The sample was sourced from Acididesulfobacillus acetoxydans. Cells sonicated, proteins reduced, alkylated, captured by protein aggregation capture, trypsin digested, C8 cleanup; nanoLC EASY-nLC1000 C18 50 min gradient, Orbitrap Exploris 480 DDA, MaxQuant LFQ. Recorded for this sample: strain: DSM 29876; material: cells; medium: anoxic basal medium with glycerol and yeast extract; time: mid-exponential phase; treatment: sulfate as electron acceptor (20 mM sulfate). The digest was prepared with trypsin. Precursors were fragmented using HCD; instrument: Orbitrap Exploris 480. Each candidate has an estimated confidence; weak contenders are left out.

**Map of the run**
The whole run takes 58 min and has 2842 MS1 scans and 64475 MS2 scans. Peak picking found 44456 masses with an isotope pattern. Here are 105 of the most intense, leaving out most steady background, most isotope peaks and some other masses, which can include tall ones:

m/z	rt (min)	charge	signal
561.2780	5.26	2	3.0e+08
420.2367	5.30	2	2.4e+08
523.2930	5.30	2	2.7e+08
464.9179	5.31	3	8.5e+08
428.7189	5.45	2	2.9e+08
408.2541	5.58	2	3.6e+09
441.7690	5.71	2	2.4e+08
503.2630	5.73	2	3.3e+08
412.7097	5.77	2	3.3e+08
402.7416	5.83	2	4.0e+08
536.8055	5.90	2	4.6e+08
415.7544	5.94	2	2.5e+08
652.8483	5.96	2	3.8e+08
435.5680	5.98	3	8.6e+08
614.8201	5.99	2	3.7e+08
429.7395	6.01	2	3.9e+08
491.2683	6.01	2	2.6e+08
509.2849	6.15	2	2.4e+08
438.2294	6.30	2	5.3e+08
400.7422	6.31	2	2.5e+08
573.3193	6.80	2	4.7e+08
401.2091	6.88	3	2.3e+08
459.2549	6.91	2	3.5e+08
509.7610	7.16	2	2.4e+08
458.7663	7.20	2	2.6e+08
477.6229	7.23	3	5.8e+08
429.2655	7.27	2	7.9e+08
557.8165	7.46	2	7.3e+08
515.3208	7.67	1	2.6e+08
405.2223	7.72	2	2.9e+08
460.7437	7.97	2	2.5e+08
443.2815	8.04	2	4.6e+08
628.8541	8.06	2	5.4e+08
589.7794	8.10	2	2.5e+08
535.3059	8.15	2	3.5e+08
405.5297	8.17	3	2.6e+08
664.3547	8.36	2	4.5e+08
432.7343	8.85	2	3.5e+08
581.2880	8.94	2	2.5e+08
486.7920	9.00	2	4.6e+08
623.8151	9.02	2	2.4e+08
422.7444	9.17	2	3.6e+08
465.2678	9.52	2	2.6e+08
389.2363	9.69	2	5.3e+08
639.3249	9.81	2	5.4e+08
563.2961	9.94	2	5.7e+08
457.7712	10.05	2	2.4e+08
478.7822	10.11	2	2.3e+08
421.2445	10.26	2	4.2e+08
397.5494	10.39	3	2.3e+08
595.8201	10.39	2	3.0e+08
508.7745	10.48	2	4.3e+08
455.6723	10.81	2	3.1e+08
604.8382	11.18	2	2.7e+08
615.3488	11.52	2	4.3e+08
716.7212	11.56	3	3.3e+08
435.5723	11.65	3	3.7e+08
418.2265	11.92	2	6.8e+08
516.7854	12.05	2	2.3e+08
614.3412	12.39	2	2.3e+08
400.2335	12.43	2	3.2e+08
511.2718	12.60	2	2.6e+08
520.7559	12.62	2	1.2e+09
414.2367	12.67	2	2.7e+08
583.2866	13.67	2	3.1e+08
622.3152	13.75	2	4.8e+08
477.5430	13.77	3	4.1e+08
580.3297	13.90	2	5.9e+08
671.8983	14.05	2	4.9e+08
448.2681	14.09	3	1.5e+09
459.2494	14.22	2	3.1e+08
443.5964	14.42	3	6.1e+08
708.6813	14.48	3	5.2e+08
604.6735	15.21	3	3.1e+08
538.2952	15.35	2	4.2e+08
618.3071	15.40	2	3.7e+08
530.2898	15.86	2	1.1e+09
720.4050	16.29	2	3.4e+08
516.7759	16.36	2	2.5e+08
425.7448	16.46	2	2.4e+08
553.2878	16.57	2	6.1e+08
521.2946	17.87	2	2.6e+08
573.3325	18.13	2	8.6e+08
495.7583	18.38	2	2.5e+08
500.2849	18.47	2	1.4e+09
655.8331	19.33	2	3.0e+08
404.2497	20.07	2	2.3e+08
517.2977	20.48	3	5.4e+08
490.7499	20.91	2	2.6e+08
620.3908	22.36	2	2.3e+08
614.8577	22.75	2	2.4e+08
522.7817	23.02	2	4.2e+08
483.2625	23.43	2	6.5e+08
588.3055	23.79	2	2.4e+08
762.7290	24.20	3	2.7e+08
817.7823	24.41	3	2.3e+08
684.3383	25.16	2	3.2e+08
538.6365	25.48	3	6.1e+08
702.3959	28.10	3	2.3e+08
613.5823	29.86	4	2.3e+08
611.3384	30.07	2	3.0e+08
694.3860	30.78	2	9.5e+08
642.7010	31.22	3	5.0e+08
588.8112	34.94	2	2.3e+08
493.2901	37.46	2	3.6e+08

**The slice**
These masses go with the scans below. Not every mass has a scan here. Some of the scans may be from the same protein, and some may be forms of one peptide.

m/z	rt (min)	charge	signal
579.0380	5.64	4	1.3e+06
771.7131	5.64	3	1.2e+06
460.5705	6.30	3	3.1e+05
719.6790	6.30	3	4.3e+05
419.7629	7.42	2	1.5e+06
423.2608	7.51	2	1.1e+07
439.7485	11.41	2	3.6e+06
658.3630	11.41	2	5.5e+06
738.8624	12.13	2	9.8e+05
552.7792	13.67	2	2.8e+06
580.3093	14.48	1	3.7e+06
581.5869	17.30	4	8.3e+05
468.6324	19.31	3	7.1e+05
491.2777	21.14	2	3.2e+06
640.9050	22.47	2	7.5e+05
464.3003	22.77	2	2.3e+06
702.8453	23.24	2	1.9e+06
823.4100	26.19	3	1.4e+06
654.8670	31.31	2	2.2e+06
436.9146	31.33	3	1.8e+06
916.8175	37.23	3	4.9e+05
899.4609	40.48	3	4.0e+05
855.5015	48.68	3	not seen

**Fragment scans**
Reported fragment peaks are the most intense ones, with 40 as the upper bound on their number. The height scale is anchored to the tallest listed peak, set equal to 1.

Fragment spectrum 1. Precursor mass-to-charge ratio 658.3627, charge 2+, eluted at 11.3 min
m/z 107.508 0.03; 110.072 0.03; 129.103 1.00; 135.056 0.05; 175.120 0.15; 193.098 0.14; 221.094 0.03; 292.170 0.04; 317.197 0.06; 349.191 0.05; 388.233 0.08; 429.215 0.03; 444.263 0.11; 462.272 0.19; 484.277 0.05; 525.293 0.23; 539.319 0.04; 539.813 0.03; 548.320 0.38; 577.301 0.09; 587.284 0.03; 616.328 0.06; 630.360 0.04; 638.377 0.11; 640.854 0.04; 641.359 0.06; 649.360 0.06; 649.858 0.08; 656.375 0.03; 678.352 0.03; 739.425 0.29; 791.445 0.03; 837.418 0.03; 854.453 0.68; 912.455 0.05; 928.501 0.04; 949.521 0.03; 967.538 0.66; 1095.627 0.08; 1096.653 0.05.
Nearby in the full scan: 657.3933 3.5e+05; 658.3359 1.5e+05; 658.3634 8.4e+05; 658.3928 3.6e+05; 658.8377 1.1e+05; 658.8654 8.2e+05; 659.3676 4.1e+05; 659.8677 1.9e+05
Candidate: GYKLDTIHAAAR
Confidence: near certain, 99%
From: NADPH-dependent FMN reductase (DEACI_0881, A0A8S0W6Y0)
Identified fragments: y1 +R 175.120; y3 +AA 317.197; y4 +A 388.233; y5 +H 525.293; y6 +I 638.377; y7 +T 739.425; y8 +D 854.453; y9 +L 967.538; y9++ 484.277; y10 +K 1095.627; y10++ 548.320; b2 +GY 221.094; b3 +K 349.191; b4 +L 462.272; b5 +D 577.301; b6 +T 678.352; b8 +IH 928.501; y8-NH3 837.418; y9-H2O 949.521; y10-H2O++ 539.319; y10-NH3++ 539.813; b4-H2O 444.263; a2 193.098; precursor-H2O++ 649.360; precursor-NH3++ 649.858; YK internal 292.170; imm(H) 110.072

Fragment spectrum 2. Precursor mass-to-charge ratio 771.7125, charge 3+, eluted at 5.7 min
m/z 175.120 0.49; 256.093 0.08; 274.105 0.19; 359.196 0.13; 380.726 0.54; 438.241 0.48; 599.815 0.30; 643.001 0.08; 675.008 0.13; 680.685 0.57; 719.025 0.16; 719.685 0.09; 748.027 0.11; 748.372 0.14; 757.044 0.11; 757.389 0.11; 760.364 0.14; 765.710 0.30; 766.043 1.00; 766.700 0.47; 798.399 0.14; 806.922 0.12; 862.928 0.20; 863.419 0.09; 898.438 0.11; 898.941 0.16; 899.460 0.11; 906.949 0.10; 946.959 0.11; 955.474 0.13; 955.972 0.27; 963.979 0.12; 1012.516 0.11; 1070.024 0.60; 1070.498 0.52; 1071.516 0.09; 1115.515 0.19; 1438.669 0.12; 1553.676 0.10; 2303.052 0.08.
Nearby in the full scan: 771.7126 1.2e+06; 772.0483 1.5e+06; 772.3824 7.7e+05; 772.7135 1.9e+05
Candidate: ASDLNAENSGRPPEDRETAKR
Confidence: very likely, 90%
From: Peptide chain release factor 3 (prfC, A0A8S0Y386)
Identified fragments: y1 +R 175.120; y6++ 380.726; y7++ +D 438.241; y10++ +PPE 599.815; y14++ 806.922; y16++ +AE 906.949; y17++ +N 963.979; y18+++ +L 680.685; y19+++ +D 719.025; b3 +ASD 274.105; b11 1115.515; b14 +PPE 1438.669; b15 +D 1553.676; b20++ 1070.024; y14-NH3++ 798.399; y15-NH3++ 862.928; y16-NH3++ 898.438; y17-NH3++ 955.474; b3-H2O 256.093; precursor-H2O+++ 765.710; precursor-NH3+++ 766.043; y16-NH3++ 13C 898.941; y17-NH3++ 13C 955.972

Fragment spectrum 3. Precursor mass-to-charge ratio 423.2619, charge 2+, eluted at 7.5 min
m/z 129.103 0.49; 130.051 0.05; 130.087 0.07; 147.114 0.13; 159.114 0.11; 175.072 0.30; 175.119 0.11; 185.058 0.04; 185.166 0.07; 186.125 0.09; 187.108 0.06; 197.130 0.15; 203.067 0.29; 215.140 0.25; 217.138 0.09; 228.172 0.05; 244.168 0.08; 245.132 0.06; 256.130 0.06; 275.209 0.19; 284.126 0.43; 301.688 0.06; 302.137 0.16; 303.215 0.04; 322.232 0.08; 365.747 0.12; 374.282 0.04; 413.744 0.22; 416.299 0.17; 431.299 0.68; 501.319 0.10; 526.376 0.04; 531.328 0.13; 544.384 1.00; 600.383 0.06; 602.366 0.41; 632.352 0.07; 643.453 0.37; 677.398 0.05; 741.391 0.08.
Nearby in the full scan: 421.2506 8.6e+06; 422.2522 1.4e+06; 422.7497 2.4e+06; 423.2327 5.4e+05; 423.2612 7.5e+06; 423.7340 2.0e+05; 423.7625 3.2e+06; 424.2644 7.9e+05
Candidate: DSVLGVKK
Confidence: near certain, 99%
From: Metallophosphoesterase (DEACI_0365, A0A8S0X6F9)
Identified fragments: y1 +K 147.114; y2 +K 275.209; y3 +V 374.282; y4 +G 431.299; y5 +L 544.384; y6 +V 643.453; y6++ 322.232; y7++ +S 365.747; b2 +DS 203.067; b3 +V 302.137; y1-H2O 129.103; y1-NH3 130.087; b2-H2O 185.058; b3-H2O 284.126; a2 175.072; SV-CO internal 159.114; SV internal 187.108; VK internal 228.172

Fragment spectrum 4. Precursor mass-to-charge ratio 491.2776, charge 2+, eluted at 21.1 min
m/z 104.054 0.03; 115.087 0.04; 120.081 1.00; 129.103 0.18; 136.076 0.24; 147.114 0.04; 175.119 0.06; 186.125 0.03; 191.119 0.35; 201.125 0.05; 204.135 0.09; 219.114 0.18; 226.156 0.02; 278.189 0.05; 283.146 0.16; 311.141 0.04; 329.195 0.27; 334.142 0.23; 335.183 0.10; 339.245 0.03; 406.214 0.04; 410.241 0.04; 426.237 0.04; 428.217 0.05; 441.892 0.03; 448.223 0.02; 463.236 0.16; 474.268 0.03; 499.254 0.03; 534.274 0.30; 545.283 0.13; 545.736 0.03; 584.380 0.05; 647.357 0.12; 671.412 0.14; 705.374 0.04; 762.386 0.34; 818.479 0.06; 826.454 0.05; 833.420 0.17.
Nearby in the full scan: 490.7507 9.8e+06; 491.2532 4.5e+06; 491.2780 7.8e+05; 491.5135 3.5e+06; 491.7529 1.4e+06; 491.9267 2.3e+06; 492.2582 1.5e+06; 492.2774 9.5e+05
Candidate: YFSPQLVK
Confidence: near certain, 98%
From: Ste24 endopeptidase (DEACI_2096, A0A8S0W831)
Identified fragments: y1 +K 147.114; y5 584.380; y6 +S 671.412; y7 +F 818.479; b2 +YF 311.141; y1-H2O 129.103; a2 283.146; SPQL internal 426.237; imm(F) 120.081; imm(Y) 136.076
Further peaks fit a co-eluting peptide: FADIAGAMGK [z=2] - y2 204.135; b2 219.114; b3 334.142; y4 406.214; y5 463.236; y6 534.274; y7 647.357; y8 762.386; y9 833.420

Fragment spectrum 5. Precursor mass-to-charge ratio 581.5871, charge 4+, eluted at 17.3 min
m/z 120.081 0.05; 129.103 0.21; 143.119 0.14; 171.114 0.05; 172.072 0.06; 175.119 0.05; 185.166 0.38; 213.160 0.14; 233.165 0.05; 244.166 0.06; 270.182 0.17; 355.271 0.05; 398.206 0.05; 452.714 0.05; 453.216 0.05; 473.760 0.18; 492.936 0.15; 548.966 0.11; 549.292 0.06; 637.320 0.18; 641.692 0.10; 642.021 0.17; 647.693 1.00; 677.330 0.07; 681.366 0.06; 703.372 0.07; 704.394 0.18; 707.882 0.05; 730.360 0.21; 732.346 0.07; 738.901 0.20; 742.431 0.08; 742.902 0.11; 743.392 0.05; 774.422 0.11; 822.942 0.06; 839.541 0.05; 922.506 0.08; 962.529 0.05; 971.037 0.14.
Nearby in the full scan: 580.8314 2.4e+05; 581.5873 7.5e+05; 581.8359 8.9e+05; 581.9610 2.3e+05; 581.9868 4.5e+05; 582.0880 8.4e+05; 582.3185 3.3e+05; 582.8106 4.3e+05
Candidate: VIGLPGDKIQIKDHKTYVNGK
Confidence: very likely, 90%
From: Signal peptidase I (DEACI_2613, A0A8S0WGJ5)
Identified fragments: y6 681.366; y8++ +HK 473.760; y16++ 922.506; y17++ +P 971.037; y17+++ 647.693; y19+++ +GL 704.394; b2 +VI 213.160; b3 +G 270.182; y1-H2O 129.103; y17-NH3++ 962.529; a2 185.166; IG-CO internal 143.119; IG internal 171.114; NG internal 172.072; PGDK internal 398.206

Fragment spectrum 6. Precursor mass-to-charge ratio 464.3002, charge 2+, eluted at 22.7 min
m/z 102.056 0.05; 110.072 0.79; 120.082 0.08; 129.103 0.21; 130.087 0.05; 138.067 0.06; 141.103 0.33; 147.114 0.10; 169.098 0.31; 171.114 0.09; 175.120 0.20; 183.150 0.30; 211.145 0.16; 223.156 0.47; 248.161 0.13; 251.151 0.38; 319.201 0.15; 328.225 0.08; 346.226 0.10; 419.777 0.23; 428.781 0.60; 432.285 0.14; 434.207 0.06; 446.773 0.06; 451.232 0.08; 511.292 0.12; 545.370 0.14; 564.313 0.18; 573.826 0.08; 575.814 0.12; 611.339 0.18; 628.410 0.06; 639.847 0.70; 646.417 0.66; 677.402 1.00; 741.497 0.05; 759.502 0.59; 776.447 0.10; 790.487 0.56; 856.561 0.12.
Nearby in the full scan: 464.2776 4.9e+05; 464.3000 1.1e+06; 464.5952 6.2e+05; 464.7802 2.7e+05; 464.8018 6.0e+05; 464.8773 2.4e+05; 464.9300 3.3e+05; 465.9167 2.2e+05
Candidate: APLTLLATK
Confidence: near certain, 99%
From: Molybdopterin oxidoreductase Fe4S4 domain protein (DEACI_0349, A0A8S0WQ91)
Identified fragments: y1 +K 147.114; y2 +T 248.161; y3 +A 319.201; y4 +L 432.285; y5 +L 545.370; y6 +T 646.417; y7 +L 759.502; y8 +P 856.561; y8++ 428.781; b2 +AP 169.098; y1-H2O 129.103; y1-NH3 130.087; y6-H2O 628.410; y7-H2O 741.497; y8-H2O++ 419.777; a2 141.103; LTL internal 328.225

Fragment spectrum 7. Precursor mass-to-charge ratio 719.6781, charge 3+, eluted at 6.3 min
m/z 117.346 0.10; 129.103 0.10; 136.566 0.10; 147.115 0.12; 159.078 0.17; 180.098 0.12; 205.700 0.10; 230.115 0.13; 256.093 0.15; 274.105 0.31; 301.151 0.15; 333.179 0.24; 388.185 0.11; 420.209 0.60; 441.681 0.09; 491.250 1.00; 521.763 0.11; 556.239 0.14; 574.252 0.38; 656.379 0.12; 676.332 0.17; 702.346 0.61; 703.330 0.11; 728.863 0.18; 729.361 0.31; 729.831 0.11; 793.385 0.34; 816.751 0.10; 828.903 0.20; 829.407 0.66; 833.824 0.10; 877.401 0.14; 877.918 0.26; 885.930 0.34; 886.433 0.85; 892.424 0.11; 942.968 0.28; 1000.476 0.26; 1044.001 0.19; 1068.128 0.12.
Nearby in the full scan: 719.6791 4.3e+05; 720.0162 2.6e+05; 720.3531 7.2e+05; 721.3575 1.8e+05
Relative to scan 2, this peptide measures about 156.10 Da lighter. Recurring here: that scan's b3. Shifted by that mass, divided by the ion's charge: that scan's y10++ to 521.763 (y9++ here), y14++ to 728.863 (y13++ here), y16++ to 828.903 (y15++ here), y17++ to 885.930 (y16++ here).
Candidate: ASDLNAENSGRPPEDRETAK
Confidence: very likely, 90%
From: Peptide chain release factor 3 (prfC, A0A8S0Y386)
Identified fragments: y1 +K 147.115; y9++ 521.763; y13++ 728.863; y14++ +E 793.385; y15++ +A 828.903; y16++ +N 885.930; b2 +AS 159.078; b3 +D 274.105; y1-H2O 129.103; y6-NH3 702.346; y16-NH3++ 877.401; b3-H2O 256.093

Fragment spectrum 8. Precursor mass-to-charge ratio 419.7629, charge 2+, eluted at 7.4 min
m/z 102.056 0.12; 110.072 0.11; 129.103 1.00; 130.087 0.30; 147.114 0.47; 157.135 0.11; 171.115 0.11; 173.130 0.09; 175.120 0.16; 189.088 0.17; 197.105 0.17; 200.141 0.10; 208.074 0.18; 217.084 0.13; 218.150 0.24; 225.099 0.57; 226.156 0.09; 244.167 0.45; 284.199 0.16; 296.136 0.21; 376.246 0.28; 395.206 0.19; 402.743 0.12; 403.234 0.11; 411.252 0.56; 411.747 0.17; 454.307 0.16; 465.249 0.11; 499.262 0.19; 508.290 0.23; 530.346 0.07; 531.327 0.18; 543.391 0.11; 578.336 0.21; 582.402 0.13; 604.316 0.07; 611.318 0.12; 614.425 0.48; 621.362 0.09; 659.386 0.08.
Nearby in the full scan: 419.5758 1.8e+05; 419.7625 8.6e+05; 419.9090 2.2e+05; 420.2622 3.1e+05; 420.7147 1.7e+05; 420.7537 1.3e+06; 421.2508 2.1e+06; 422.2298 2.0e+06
Candidate: SHAVLLAK
Confidence: near certain, 99%
From: Transcriptional regulator Spx (DEACI_2614, A0A8S0W3U7)
Identified fragments: y1 +K 147.114; y2 +A 218.150; y5 +VLL 543.391; y6 +A 614.425; y7++ +H 376.246; b2 +SH 225.099; b3 +A 296.136; b4 +V 395.206; b5 +L 508.290; y1-H2O 129.103; y1-NH3 130.087; y2-H2O 200.141; a2 197.105; precursor-NH3++ 411.252; AV internal 171.115; AVL internal 284.199; imm(H) 110.072

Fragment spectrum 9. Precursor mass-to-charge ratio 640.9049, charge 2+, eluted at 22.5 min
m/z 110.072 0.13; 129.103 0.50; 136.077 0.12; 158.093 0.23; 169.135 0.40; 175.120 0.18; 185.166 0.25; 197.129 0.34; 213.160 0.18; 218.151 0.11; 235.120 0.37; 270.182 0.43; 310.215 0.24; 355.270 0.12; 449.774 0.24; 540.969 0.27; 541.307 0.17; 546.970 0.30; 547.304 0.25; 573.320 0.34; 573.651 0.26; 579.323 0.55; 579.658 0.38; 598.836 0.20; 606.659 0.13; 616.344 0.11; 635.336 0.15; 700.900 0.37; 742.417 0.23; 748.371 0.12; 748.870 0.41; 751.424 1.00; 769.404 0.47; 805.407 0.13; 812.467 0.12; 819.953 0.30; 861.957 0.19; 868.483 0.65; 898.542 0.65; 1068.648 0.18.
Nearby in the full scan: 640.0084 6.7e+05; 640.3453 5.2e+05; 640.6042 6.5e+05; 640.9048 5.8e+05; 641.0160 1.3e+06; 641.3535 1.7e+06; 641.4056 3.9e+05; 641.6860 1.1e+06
Compared with scan 5, the neutral mass is about 1042.52 Da lighter. The peaks in common include scan 5's b2 and b3. Moved by the same mass, divided by the ion's charge: scan 5's y17++ to 449.774 (y8++ here).
Candidate: VIGLPGDKIQIK
Confidence: very likely, 90%
From: Signal peptidase I (DEACI_2613, A0A8S0WGJ5)
Identified fragments: y8 898.542; y8++ 449.774; y10 +GL 1068.648; b2 +VI 213.160; b3 +G 270.182; y1-H2O 129.103; a2 185.166

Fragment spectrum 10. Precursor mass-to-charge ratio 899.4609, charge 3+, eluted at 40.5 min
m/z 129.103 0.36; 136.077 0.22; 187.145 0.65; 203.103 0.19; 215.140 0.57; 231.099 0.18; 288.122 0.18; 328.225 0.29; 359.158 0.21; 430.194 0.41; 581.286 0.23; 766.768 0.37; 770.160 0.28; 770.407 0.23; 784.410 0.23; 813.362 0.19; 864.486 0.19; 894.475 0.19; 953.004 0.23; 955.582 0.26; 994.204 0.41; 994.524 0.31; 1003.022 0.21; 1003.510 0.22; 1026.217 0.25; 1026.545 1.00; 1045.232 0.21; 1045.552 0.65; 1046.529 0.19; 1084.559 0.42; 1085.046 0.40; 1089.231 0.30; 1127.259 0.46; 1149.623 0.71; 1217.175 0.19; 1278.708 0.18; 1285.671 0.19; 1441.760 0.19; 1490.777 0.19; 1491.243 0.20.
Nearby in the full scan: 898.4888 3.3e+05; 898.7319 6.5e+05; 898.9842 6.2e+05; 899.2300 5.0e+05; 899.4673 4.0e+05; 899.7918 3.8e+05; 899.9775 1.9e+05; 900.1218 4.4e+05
Candidate: TEQAVYTFDSIYGEHPALLDVLSK
Confidence: very likely, 90%
From: Arginine utilization regulatory protein RocR (DEACI_2444, A0A8S0Y381)
Identified fragments: y9 955.582; y12 +GEH 1278.708; y13 +Y 1441.760; y18++ 1003.022; y19++ +Y 1084.559; b2 +TE 231.099; b3 +Q 359.158; b4 +A 430.194; y1-H2O 129.103; y4-NH3++ 215.140; a2 203.103; imm(Y) 136.077

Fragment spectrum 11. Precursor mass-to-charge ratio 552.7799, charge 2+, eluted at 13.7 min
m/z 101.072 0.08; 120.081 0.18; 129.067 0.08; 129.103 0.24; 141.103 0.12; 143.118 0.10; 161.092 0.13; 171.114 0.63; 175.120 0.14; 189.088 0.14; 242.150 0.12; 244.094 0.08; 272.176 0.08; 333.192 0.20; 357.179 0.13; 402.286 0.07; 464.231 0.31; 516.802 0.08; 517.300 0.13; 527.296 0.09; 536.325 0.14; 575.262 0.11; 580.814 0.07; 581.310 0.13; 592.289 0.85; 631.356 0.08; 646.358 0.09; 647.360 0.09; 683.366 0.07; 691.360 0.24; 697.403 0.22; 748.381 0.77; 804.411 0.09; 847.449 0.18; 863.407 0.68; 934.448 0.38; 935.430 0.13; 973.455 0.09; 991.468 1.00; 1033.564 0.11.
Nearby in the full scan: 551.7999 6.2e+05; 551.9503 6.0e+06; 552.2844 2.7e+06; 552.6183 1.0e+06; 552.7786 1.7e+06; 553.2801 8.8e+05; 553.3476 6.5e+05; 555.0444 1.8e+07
Candidate: LGADGVQMGTR
Confidence: near certain, 99%
From: Probable nitronate monooxygenase (DEACI_0866, A0A8S0Y437)
Identified fragments: y1 +R 175.120; y3 +GT 333.192; y4 +M 464.231; y5 +Q 592.289; y6 +V 691.360; y7 +G 748.381; y8 +D 863.407; y9 +A 934.448; y10 +G 991.468; b2 +LG 171.114; b3 +A 242.150; b4 +D 357.179; y5-NH3 575.262; y10-H2O 973.455; a2 143.118; GA internal 129.067; GAD internal 244.094; imm(Q) 101.072

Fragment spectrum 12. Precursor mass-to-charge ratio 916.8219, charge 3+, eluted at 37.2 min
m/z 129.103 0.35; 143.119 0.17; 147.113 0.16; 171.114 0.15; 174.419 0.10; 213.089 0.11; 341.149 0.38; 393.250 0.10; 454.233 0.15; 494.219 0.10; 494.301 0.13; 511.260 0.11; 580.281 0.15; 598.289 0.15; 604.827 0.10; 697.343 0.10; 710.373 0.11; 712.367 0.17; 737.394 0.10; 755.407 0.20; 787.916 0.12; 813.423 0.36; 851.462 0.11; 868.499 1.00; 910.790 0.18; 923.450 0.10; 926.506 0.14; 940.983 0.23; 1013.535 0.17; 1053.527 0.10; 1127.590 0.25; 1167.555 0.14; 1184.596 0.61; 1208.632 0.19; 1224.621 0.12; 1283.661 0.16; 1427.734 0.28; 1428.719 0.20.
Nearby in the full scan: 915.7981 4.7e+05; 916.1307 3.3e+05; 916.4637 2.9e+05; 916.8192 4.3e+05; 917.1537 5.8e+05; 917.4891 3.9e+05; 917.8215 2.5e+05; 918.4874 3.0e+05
Candidate: GINDNKLIPDQLGSVGNSITSMTFVK
Confidence: near certain, 99%
From: Molybdopterin oxidoreductase Fe4S4 domain protein (DEACI_0349, A0A8S0WQ91)
Identified fragments: y1 +K 147.113; y3 +FV 393.250; y4 +T 494.301; y6 +SM 712.367; y7 +T 813.423; y8 +I 926.506; y9 +S 1013.535; y10 +N 1127.590; y11 +G 1184.596; y12 +V 1283.661; y14 +GS 1427.734; y18++ 940.983; b2 +GI 171.114; b7 755.407; b8 +I 868.499; b11 +PDQ 1208.632; b11++ 604.827; y1-H2O 129.103; y11-NH3 1167.555; b7-H2O 737.394; b8-NH3 851.462; a2 143.119; PD internal 213.089; PDQ internal 341.149; IPDQ internal 454.233; PDQLGS internal 598.289

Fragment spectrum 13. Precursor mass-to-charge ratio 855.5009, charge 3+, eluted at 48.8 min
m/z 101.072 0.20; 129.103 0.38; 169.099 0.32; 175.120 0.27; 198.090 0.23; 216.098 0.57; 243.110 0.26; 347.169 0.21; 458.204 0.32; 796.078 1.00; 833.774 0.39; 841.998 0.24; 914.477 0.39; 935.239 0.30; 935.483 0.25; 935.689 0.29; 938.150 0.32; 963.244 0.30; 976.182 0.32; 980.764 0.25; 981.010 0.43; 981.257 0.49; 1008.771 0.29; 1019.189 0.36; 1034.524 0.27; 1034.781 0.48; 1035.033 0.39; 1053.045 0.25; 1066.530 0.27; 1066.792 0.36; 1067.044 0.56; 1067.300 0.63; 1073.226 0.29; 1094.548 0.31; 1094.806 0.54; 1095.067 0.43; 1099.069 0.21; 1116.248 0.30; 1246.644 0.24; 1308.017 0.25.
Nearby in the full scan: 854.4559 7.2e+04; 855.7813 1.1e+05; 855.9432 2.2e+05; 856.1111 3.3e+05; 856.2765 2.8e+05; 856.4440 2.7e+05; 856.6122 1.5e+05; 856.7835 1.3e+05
Candidate: none found

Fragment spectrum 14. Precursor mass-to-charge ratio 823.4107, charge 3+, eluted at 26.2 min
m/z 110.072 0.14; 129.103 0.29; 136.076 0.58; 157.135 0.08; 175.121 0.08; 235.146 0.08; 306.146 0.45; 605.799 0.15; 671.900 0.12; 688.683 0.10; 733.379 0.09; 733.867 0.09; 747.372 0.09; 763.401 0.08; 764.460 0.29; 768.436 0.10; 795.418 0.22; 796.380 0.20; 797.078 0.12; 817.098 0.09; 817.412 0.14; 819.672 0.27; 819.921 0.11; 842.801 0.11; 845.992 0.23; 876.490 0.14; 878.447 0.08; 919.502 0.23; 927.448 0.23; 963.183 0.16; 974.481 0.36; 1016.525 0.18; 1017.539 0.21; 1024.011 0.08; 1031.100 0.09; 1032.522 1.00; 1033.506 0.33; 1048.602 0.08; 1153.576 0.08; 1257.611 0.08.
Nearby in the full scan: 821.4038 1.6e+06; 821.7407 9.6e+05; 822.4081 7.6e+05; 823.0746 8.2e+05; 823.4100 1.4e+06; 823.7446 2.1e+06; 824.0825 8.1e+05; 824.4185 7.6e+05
Candidate: AAYVPIPDRVEYTHDVQGFYK
Confidence: toss-up, 60%
Alternatives: AIAAAREAFDHGPWPNMQVTER selected as M+1 (long shot, 15%)
From: a variant or close relative of Transcriptional regulator Spx (DEACI_2614, A0A8S0W3U7), if the peptide is right
Identified fragments (top candidate): y10 1257.611; y15++ 927.448; y17++ +PI 1032.522; b3 +AAY 306.146; y1-H2O 129.103; y17-NH3++ 1024.011; precursor-H2O+++ 817.412; imm(H) 110.072; imm(Y) 136.076

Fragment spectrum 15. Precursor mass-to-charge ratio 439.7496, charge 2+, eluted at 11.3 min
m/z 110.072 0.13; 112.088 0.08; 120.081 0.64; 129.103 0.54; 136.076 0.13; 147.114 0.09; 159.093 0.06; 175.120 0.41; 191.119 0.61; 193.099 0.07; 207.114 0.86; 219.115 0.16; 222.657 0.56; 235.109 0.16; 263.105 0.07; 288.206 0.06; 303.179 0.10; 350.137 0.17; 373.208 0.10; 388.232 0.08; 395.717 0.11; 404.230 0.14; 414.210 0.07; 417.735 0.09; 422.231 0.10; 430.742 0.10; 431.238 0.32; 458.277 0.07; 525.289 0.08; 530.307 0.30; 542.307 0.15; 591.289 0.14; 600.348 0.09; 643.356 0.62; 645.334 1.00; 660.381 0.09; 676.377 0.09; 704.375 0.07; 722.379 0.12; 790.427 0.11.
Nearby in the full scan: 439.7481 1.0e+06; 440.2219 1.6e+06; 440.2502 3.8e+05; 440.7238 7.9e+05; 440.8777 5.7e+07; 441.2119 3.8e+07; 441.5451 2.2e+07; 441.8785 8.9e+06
Candidate: AFTDRLR
Confidence: very likely, 90%
From: NADPH-dependent FMN reductase (DEACI_0881, A0A8S0W6Y0)
Identified fragments: y1 +R 175.120; y2 +L 288.206; y5 +TDR 660.381; y6++ +F 404.230; b2 +AF 219.115; b5 +TDR 591.289; b6 +L 704.375; y4-NH3 542.307; y5-NH3 643.356; y6-NH3 790.427; y6-NH3++ 395.717; a2 191.119; precursor-H2O++ 430.742; precursor-NH3++ 431.238; imm(R-NH3) 112.088; imm(F) 120.081
Further peaks fit a co-eluting peptide: SFDVQGAR [z=2] - b2 235.109; y3 303.179; b3 350.137; y5 530.307; y6 645.334

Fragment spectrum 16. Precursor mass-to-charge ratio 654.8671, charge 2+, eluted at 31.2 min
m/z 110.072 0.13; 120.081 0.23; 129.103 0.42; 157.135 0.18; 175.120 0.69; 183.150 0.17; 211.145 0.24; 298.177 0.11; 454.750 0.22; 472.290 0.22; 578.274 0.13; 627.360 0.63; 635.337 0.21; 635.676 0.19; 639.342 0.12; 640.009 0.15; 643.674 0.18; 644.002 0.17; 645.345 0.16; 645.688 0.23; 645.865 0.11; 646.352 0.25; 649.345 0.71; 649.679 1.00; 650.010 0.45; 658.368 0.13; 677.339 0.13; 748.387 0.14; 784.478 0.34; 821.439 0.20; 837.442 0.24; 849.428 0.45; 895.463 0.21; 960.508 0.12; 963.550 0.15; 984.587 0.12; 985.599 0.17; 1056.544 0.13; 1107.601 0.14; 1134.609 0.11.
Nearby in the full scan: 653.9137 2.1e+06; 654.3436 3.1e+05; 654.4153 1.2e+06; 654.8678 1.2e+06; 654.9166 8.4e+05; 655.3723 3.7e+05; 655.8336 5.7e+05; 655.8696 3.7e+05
Candidate: ALFRYWPLSR
Confidence: very likely, 90%
From: Signal peptidase I (DEACI_2613, A0A8S0WGJ5)
Identified fragments: y1 +R 175.120; y4 +PLS 472.290; y5 +W 658.368; y6 +Y 821.439; b6 837.442; b9 +PLS 1134.609; y7-NH3 960.508; a2 157.135; precursor-H2O++ 645.865; precursor-NH3++ 646.352; PLS internal 298.177; imm(F) 120.081

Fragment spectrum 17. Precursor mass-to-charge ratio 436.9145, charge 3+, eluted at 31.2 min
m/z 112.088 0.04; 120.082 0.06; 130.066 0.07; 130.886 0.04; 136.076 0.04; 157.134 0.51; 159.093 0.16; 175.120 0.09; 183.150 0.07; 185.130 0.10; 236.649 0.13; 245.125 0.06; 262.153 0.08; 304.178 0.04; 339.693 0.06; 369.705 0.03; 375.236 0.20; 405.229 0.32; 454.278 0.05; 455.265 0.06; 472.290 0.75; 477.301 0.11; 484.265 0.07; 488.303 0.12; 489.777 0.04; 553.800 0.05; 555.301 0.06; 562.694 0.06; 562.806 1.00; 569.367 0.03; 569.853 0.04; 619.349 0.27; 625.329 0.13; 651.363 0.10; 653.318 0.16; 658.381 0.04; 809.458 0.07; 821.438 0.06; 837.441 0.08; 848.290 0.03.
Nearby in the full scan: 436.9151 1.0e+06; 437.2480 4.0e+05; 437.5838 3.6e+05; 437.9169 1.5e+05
The same neutral mass as scan 16, in a different charge state and at about the same time. The peaks in common include scan 16's b6, y1, y4, y5 and y6.
Candidate: ALFRYWPLSR
Confidence: near certain, 99%
From: Signal peptidase I (DEACI_2613, A0A8S0WGJ5)
Identified fragments: y1 +R 175.120; y2 +S 262.153; y3 +L 375.236; y4 +P 472.290; y4++ 236.649; y5 +W 658.381; y6 +Y 821.438; y8++ +FR 562.806; y9++ +L 619.349; b2 +AL 185.130; b4 +FR 488.303; b5 +Y 651.363; b6 +W 837.441; y2-NH3 245.125; y4-H2O 454.278; y4-NH3 455.265; y8-H2O++ 553.800; a2 157.134; FR internal 304.178; imm(R-NH3) 112.088; imm(F) 120.082; imm(Y) 136.076; imm(W) 159.093

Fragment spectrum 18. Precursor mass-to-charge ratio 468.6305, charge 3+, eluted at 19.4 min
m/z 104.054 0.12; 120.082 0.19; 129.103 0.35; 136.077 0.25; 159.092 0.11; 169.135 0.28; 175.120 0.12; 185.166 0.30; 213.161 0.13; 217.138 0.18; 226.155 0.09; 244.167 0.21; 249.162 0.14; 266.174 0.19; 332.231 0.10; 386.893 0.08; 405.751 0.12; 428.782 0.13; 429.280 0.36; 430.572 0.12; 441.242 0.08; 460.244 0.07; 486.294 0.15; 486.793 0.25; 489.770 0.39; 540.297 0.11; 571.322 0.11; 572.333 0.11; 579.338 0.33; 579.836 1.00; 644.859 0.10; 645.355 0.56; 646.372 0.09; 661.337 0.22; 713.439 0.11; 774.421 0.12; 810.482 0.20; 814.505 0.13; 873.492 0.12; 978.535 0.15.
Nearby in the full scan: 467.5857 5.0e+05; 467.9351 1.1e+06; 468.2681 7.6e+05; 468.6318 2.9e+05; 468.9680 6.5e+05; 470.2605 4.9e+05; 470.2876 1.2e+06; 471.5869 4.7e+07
Candidate: LGPVKVPPFPKPK
Confidence: very likely, 90%
From: Molybdopterin oxidoreductase Fe4S4 domain protein (DEACI_0349, A0A8S0WQ91)
Identified fragments: y2 +PK 244.167; y6 713.439; y7 +P 810.482; y7++ 405.751; y1-H2O 129.103; y2-H2O 226.155; imm(F) 120.082

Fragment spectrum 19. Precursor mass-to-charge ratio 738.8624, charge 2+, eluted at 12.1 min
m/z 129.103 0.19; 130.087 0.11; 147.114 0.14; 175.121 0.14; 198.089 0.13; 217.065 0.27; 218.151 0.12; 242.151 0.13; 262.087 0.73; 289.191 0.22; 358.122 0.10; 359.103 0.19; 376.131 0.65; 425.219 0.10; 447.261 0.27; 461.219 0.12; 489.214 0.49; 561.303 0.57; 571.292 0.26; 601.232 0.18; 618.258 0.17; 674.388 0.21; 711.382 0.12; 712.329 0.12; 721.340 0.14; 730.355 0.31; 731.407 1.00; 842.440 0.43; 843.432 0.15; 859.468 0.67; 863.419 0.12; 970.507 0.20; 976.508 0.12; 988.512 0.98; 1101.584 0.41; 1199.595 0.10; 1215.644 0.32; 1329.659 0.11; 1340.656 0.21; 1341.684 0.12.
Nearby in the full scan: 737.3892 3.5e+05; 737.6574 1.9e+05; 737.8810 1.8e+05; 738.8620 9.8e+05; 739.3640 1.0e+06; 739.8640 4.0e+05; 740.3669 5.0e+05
Candidate: M(ox)NNLEQGINGTAAK
Confidence: near certain, 99%
From: a variant or close relative of Transcriptional regulator Spx (DEACI_2614, A0A8S0W3U7)
Identified fragments: y1 +K 147.114; y2 +A 218.151; y3 +A 289.191; y5 +GT 447.261; y6 +N 561.303; y7 +I 674.388; y8 +G 731.407; y9 +Q 859.468; y10 +E 988.512; y11 +L 1101.584; y12 +N 1215.644; b2 +M(ox)N 262.087; b3 +N 376.131; b4 +L 489.214; b5 +E 618.258; y1-H2O 129.103; y1-NH3 130.087; y9-NH3 842.440; y10-H2O 970.507; b2-CH4SO 198.089; b3-H2O 358.122; b3-NH3 359.103; b4-CH4SO 425.219; b5-NH3 601.232; a4 461.219; precursor-NH3++ 730.355

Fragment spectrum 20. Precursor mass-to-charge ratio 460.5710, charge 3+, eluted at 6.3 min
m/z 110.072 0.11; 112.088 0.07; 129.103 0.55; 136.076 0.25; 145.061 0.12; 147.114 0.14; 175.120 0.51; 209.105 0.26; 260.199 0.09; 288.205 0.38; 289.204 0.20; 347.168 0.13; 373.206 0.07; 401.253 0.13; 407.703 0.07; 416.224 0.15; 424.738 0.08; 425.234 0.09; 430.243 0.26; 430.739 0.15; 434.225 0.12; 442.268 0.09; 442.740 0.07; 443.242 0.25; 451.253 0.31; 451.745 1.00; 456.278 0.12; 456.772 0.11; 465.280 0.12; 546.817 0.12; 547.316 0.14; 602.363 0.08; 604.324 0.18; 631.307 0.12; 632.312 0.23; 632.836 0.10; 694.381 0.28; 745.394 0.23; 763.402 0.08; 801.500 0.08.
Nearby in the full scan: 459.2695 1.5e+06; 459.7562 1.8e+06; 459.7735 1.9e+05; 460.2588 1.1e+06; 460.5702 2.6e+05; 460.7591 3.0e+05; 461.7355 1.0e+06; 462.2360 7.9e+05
Candidate: DGDYQAKVKAER
Confidence: near certain, 99%
From: Formiminotransferase-cyclodeaminase protein (DEACI_2511, A0A8S0WZR2)
Identified fragments: y1 +R 175.120; y5 602.363; y7 +AK 801.500; y7++ 401.253; y8++ +Q 465.280; y9++ +Y 546.817; y10++ +D 604.324; y11++ +G 632.836; y8-H2O++ 456.278; y8-NH3++ 456.772; a2 145.061; imm(R-NH3) 112.088; imm(Y) 136.076; y9++ 13C 547.316

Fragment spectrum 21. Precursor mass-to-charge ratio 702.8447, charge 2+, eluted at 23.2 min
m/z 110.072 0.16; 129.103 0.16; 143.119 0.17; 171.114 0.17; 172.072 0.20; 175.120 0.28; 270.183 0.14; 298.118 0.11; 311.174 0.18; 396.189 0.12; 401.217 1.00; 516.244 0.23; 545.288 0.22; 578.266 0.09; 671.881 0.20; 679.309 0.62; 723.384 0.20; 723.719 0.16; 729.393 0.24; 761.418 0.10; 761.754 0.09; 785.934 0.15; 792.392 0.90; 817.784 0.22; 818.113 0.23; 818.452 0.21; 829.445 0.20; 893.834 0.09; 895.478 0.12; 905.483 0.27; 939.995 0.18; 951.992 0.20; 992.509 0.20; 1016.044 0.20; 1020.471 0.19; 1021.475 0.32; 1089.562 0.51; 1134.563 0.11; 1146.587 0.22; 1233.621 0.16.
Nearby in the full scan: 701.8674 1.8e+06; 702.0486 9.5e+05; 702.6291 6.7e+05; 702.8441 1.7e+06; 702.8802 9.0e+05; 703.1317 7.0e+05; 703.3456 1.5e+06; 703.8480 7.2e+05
Candidate: GNSGPSLLYDPER
Confidence: near certain, 99%
From: Molybdopterin oxidoreductase Fe4S4 domain protein (DEACI_0349, A0A8S0WQ91)
Identified fragments: y1 +R 175.120; y3 +PE 401.217; y4 +D 516.244; y5 +Y 679.309; y6 +L 792.392; y7 +L 905.483; y8 +S 992.509; y9 +P 1089.562; y9++ 545.288; y10 +G 1146.587; y11 +S 1233.621; b2 +GN 172.072; b4-H2O 298.118

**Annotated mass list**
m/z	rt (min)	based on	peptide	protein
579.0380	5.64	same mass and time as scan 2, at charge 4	ASDLNAENSGRPPEDRETAKR	prfC
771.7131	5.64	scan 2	ASDLNAENSGRPPEDRETAKR	prfC
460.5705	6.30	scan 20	DGDYQAKVKAER	Formiminotransferase-cyclodeaminase protein (A0A8S0WZR2)
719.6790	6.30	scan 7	ASDLNAENSGRPPEDRETAK	prfC
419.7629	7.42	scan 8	SHAVLLAK	Transcriptional regulator Spx (A0A8S0W3U7)
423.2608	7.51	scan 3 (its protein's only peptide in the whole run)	DSVLGVKK	Metallophosphoesterase (A0A8S0X6F9) (rests on one peptide)
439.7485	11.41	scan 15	AFTDRLR	NADPH-dependent FMN reductase (A0A8S0W6Y0)
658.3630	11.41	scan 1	GYKLDTIHAAAR	NADPH-dependent FMN reductase (A0A8S0W6Y0)
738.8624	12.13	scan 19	M(ox)NNLEQGINGTAAK	a variant or close relative of Transcriptional regulator Spx (A0A8S0W3U7)
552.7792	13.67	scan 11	LGADGVQMGTR	Probable nitronate monooxygenase (A0A8S0Y437)
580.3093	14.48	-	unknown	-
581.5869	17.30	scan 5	VIGLPGDKIQIKDHKTYVNGK	Signal peptidase I (A0A8S0WGJ5)
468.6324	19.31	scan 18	LGPVKVPPFPKPK	Molybdopterin oxidoreductase Fe4S4 domain protein (A0A8S0WQ91)
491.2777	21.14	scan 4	YFSPQLVK	Ste24 endopeptidase (A0A8S0W831)
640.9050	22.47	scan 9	VIGLPGDKIQIK	Signal peptidase I (A0A8S0WGJ5)
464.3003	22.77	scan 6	APLTLLATK	Molybdopterin oxidoreductase Fe4S4 domain protein (A0A8S0WQ91)
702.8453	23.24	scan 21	GNSGPSLLYDPER	Molybdopterin oxidoreductase Fe4S4 domain protein (A0A8S0WQ91)
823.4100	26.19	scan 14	AAYVPIPDRVEYTHDVQGFYK (uncertain)	a variant or close relative of Transcriptional regulator Spx (A0A8S0W3U7), if the peptide is right
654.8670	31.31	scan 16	ALFRYWPLSR	Signal peptidase I (A0A8S0WGJ5)
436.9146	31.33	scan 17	ALFRYWPLSR	Signal peptidase I (A0A8S0WGJ5)
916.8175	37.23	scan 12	GINDNKLIPDQLGSVGNSITSMTFVK	Molybdopterin oxidoreductase Fe4S4 domain protein (A0A8S0WQ91)
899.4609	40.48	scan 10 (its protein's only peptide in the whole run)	TEQAVYTFDSIYGEHPALLDVLSK	Arginine utilization regulatory protein RocR (A0A8S0Y381) (rests on one peptide)
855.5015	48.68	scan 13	unknown	-

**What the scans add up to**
- Scans 1 and 15: 2 peptides of NADPH-dependent FMN reductase (DEACI_0881, A0A8S0W6Y0). These scans cover residues 99-105 and 165-176 of its 185 residues.
- Scans 2 and 7: 2 peptides of Peptide chain release factor 3 (prfC, A0A8S0Y386). These scans cover residues 3-23 of its 552 residues.
- Scans 5, 9, 16 and 17: 3 peptides of Signal peptidase I (DEACI_2613, A0A8S0WGJ5). These scans cover residues 93-113 and 166-175 of its 181 residues.
- Scans 6, 12, 18 and 21: 4 peptides of Molybdopterin oxidoreductase Fe4S4 domain protein (DEACI_0349, A0A8S0WQ91). These scans cover residues 89-101, 385-397, 586-594 and 719-744 of its 748 residues.
- Scans 8 and 19: 2 peptides of Transcriptional regulator Spx (DEACI_2614, A0A8S0W3U7) or of its close relatives. Scan 14 may belong here too.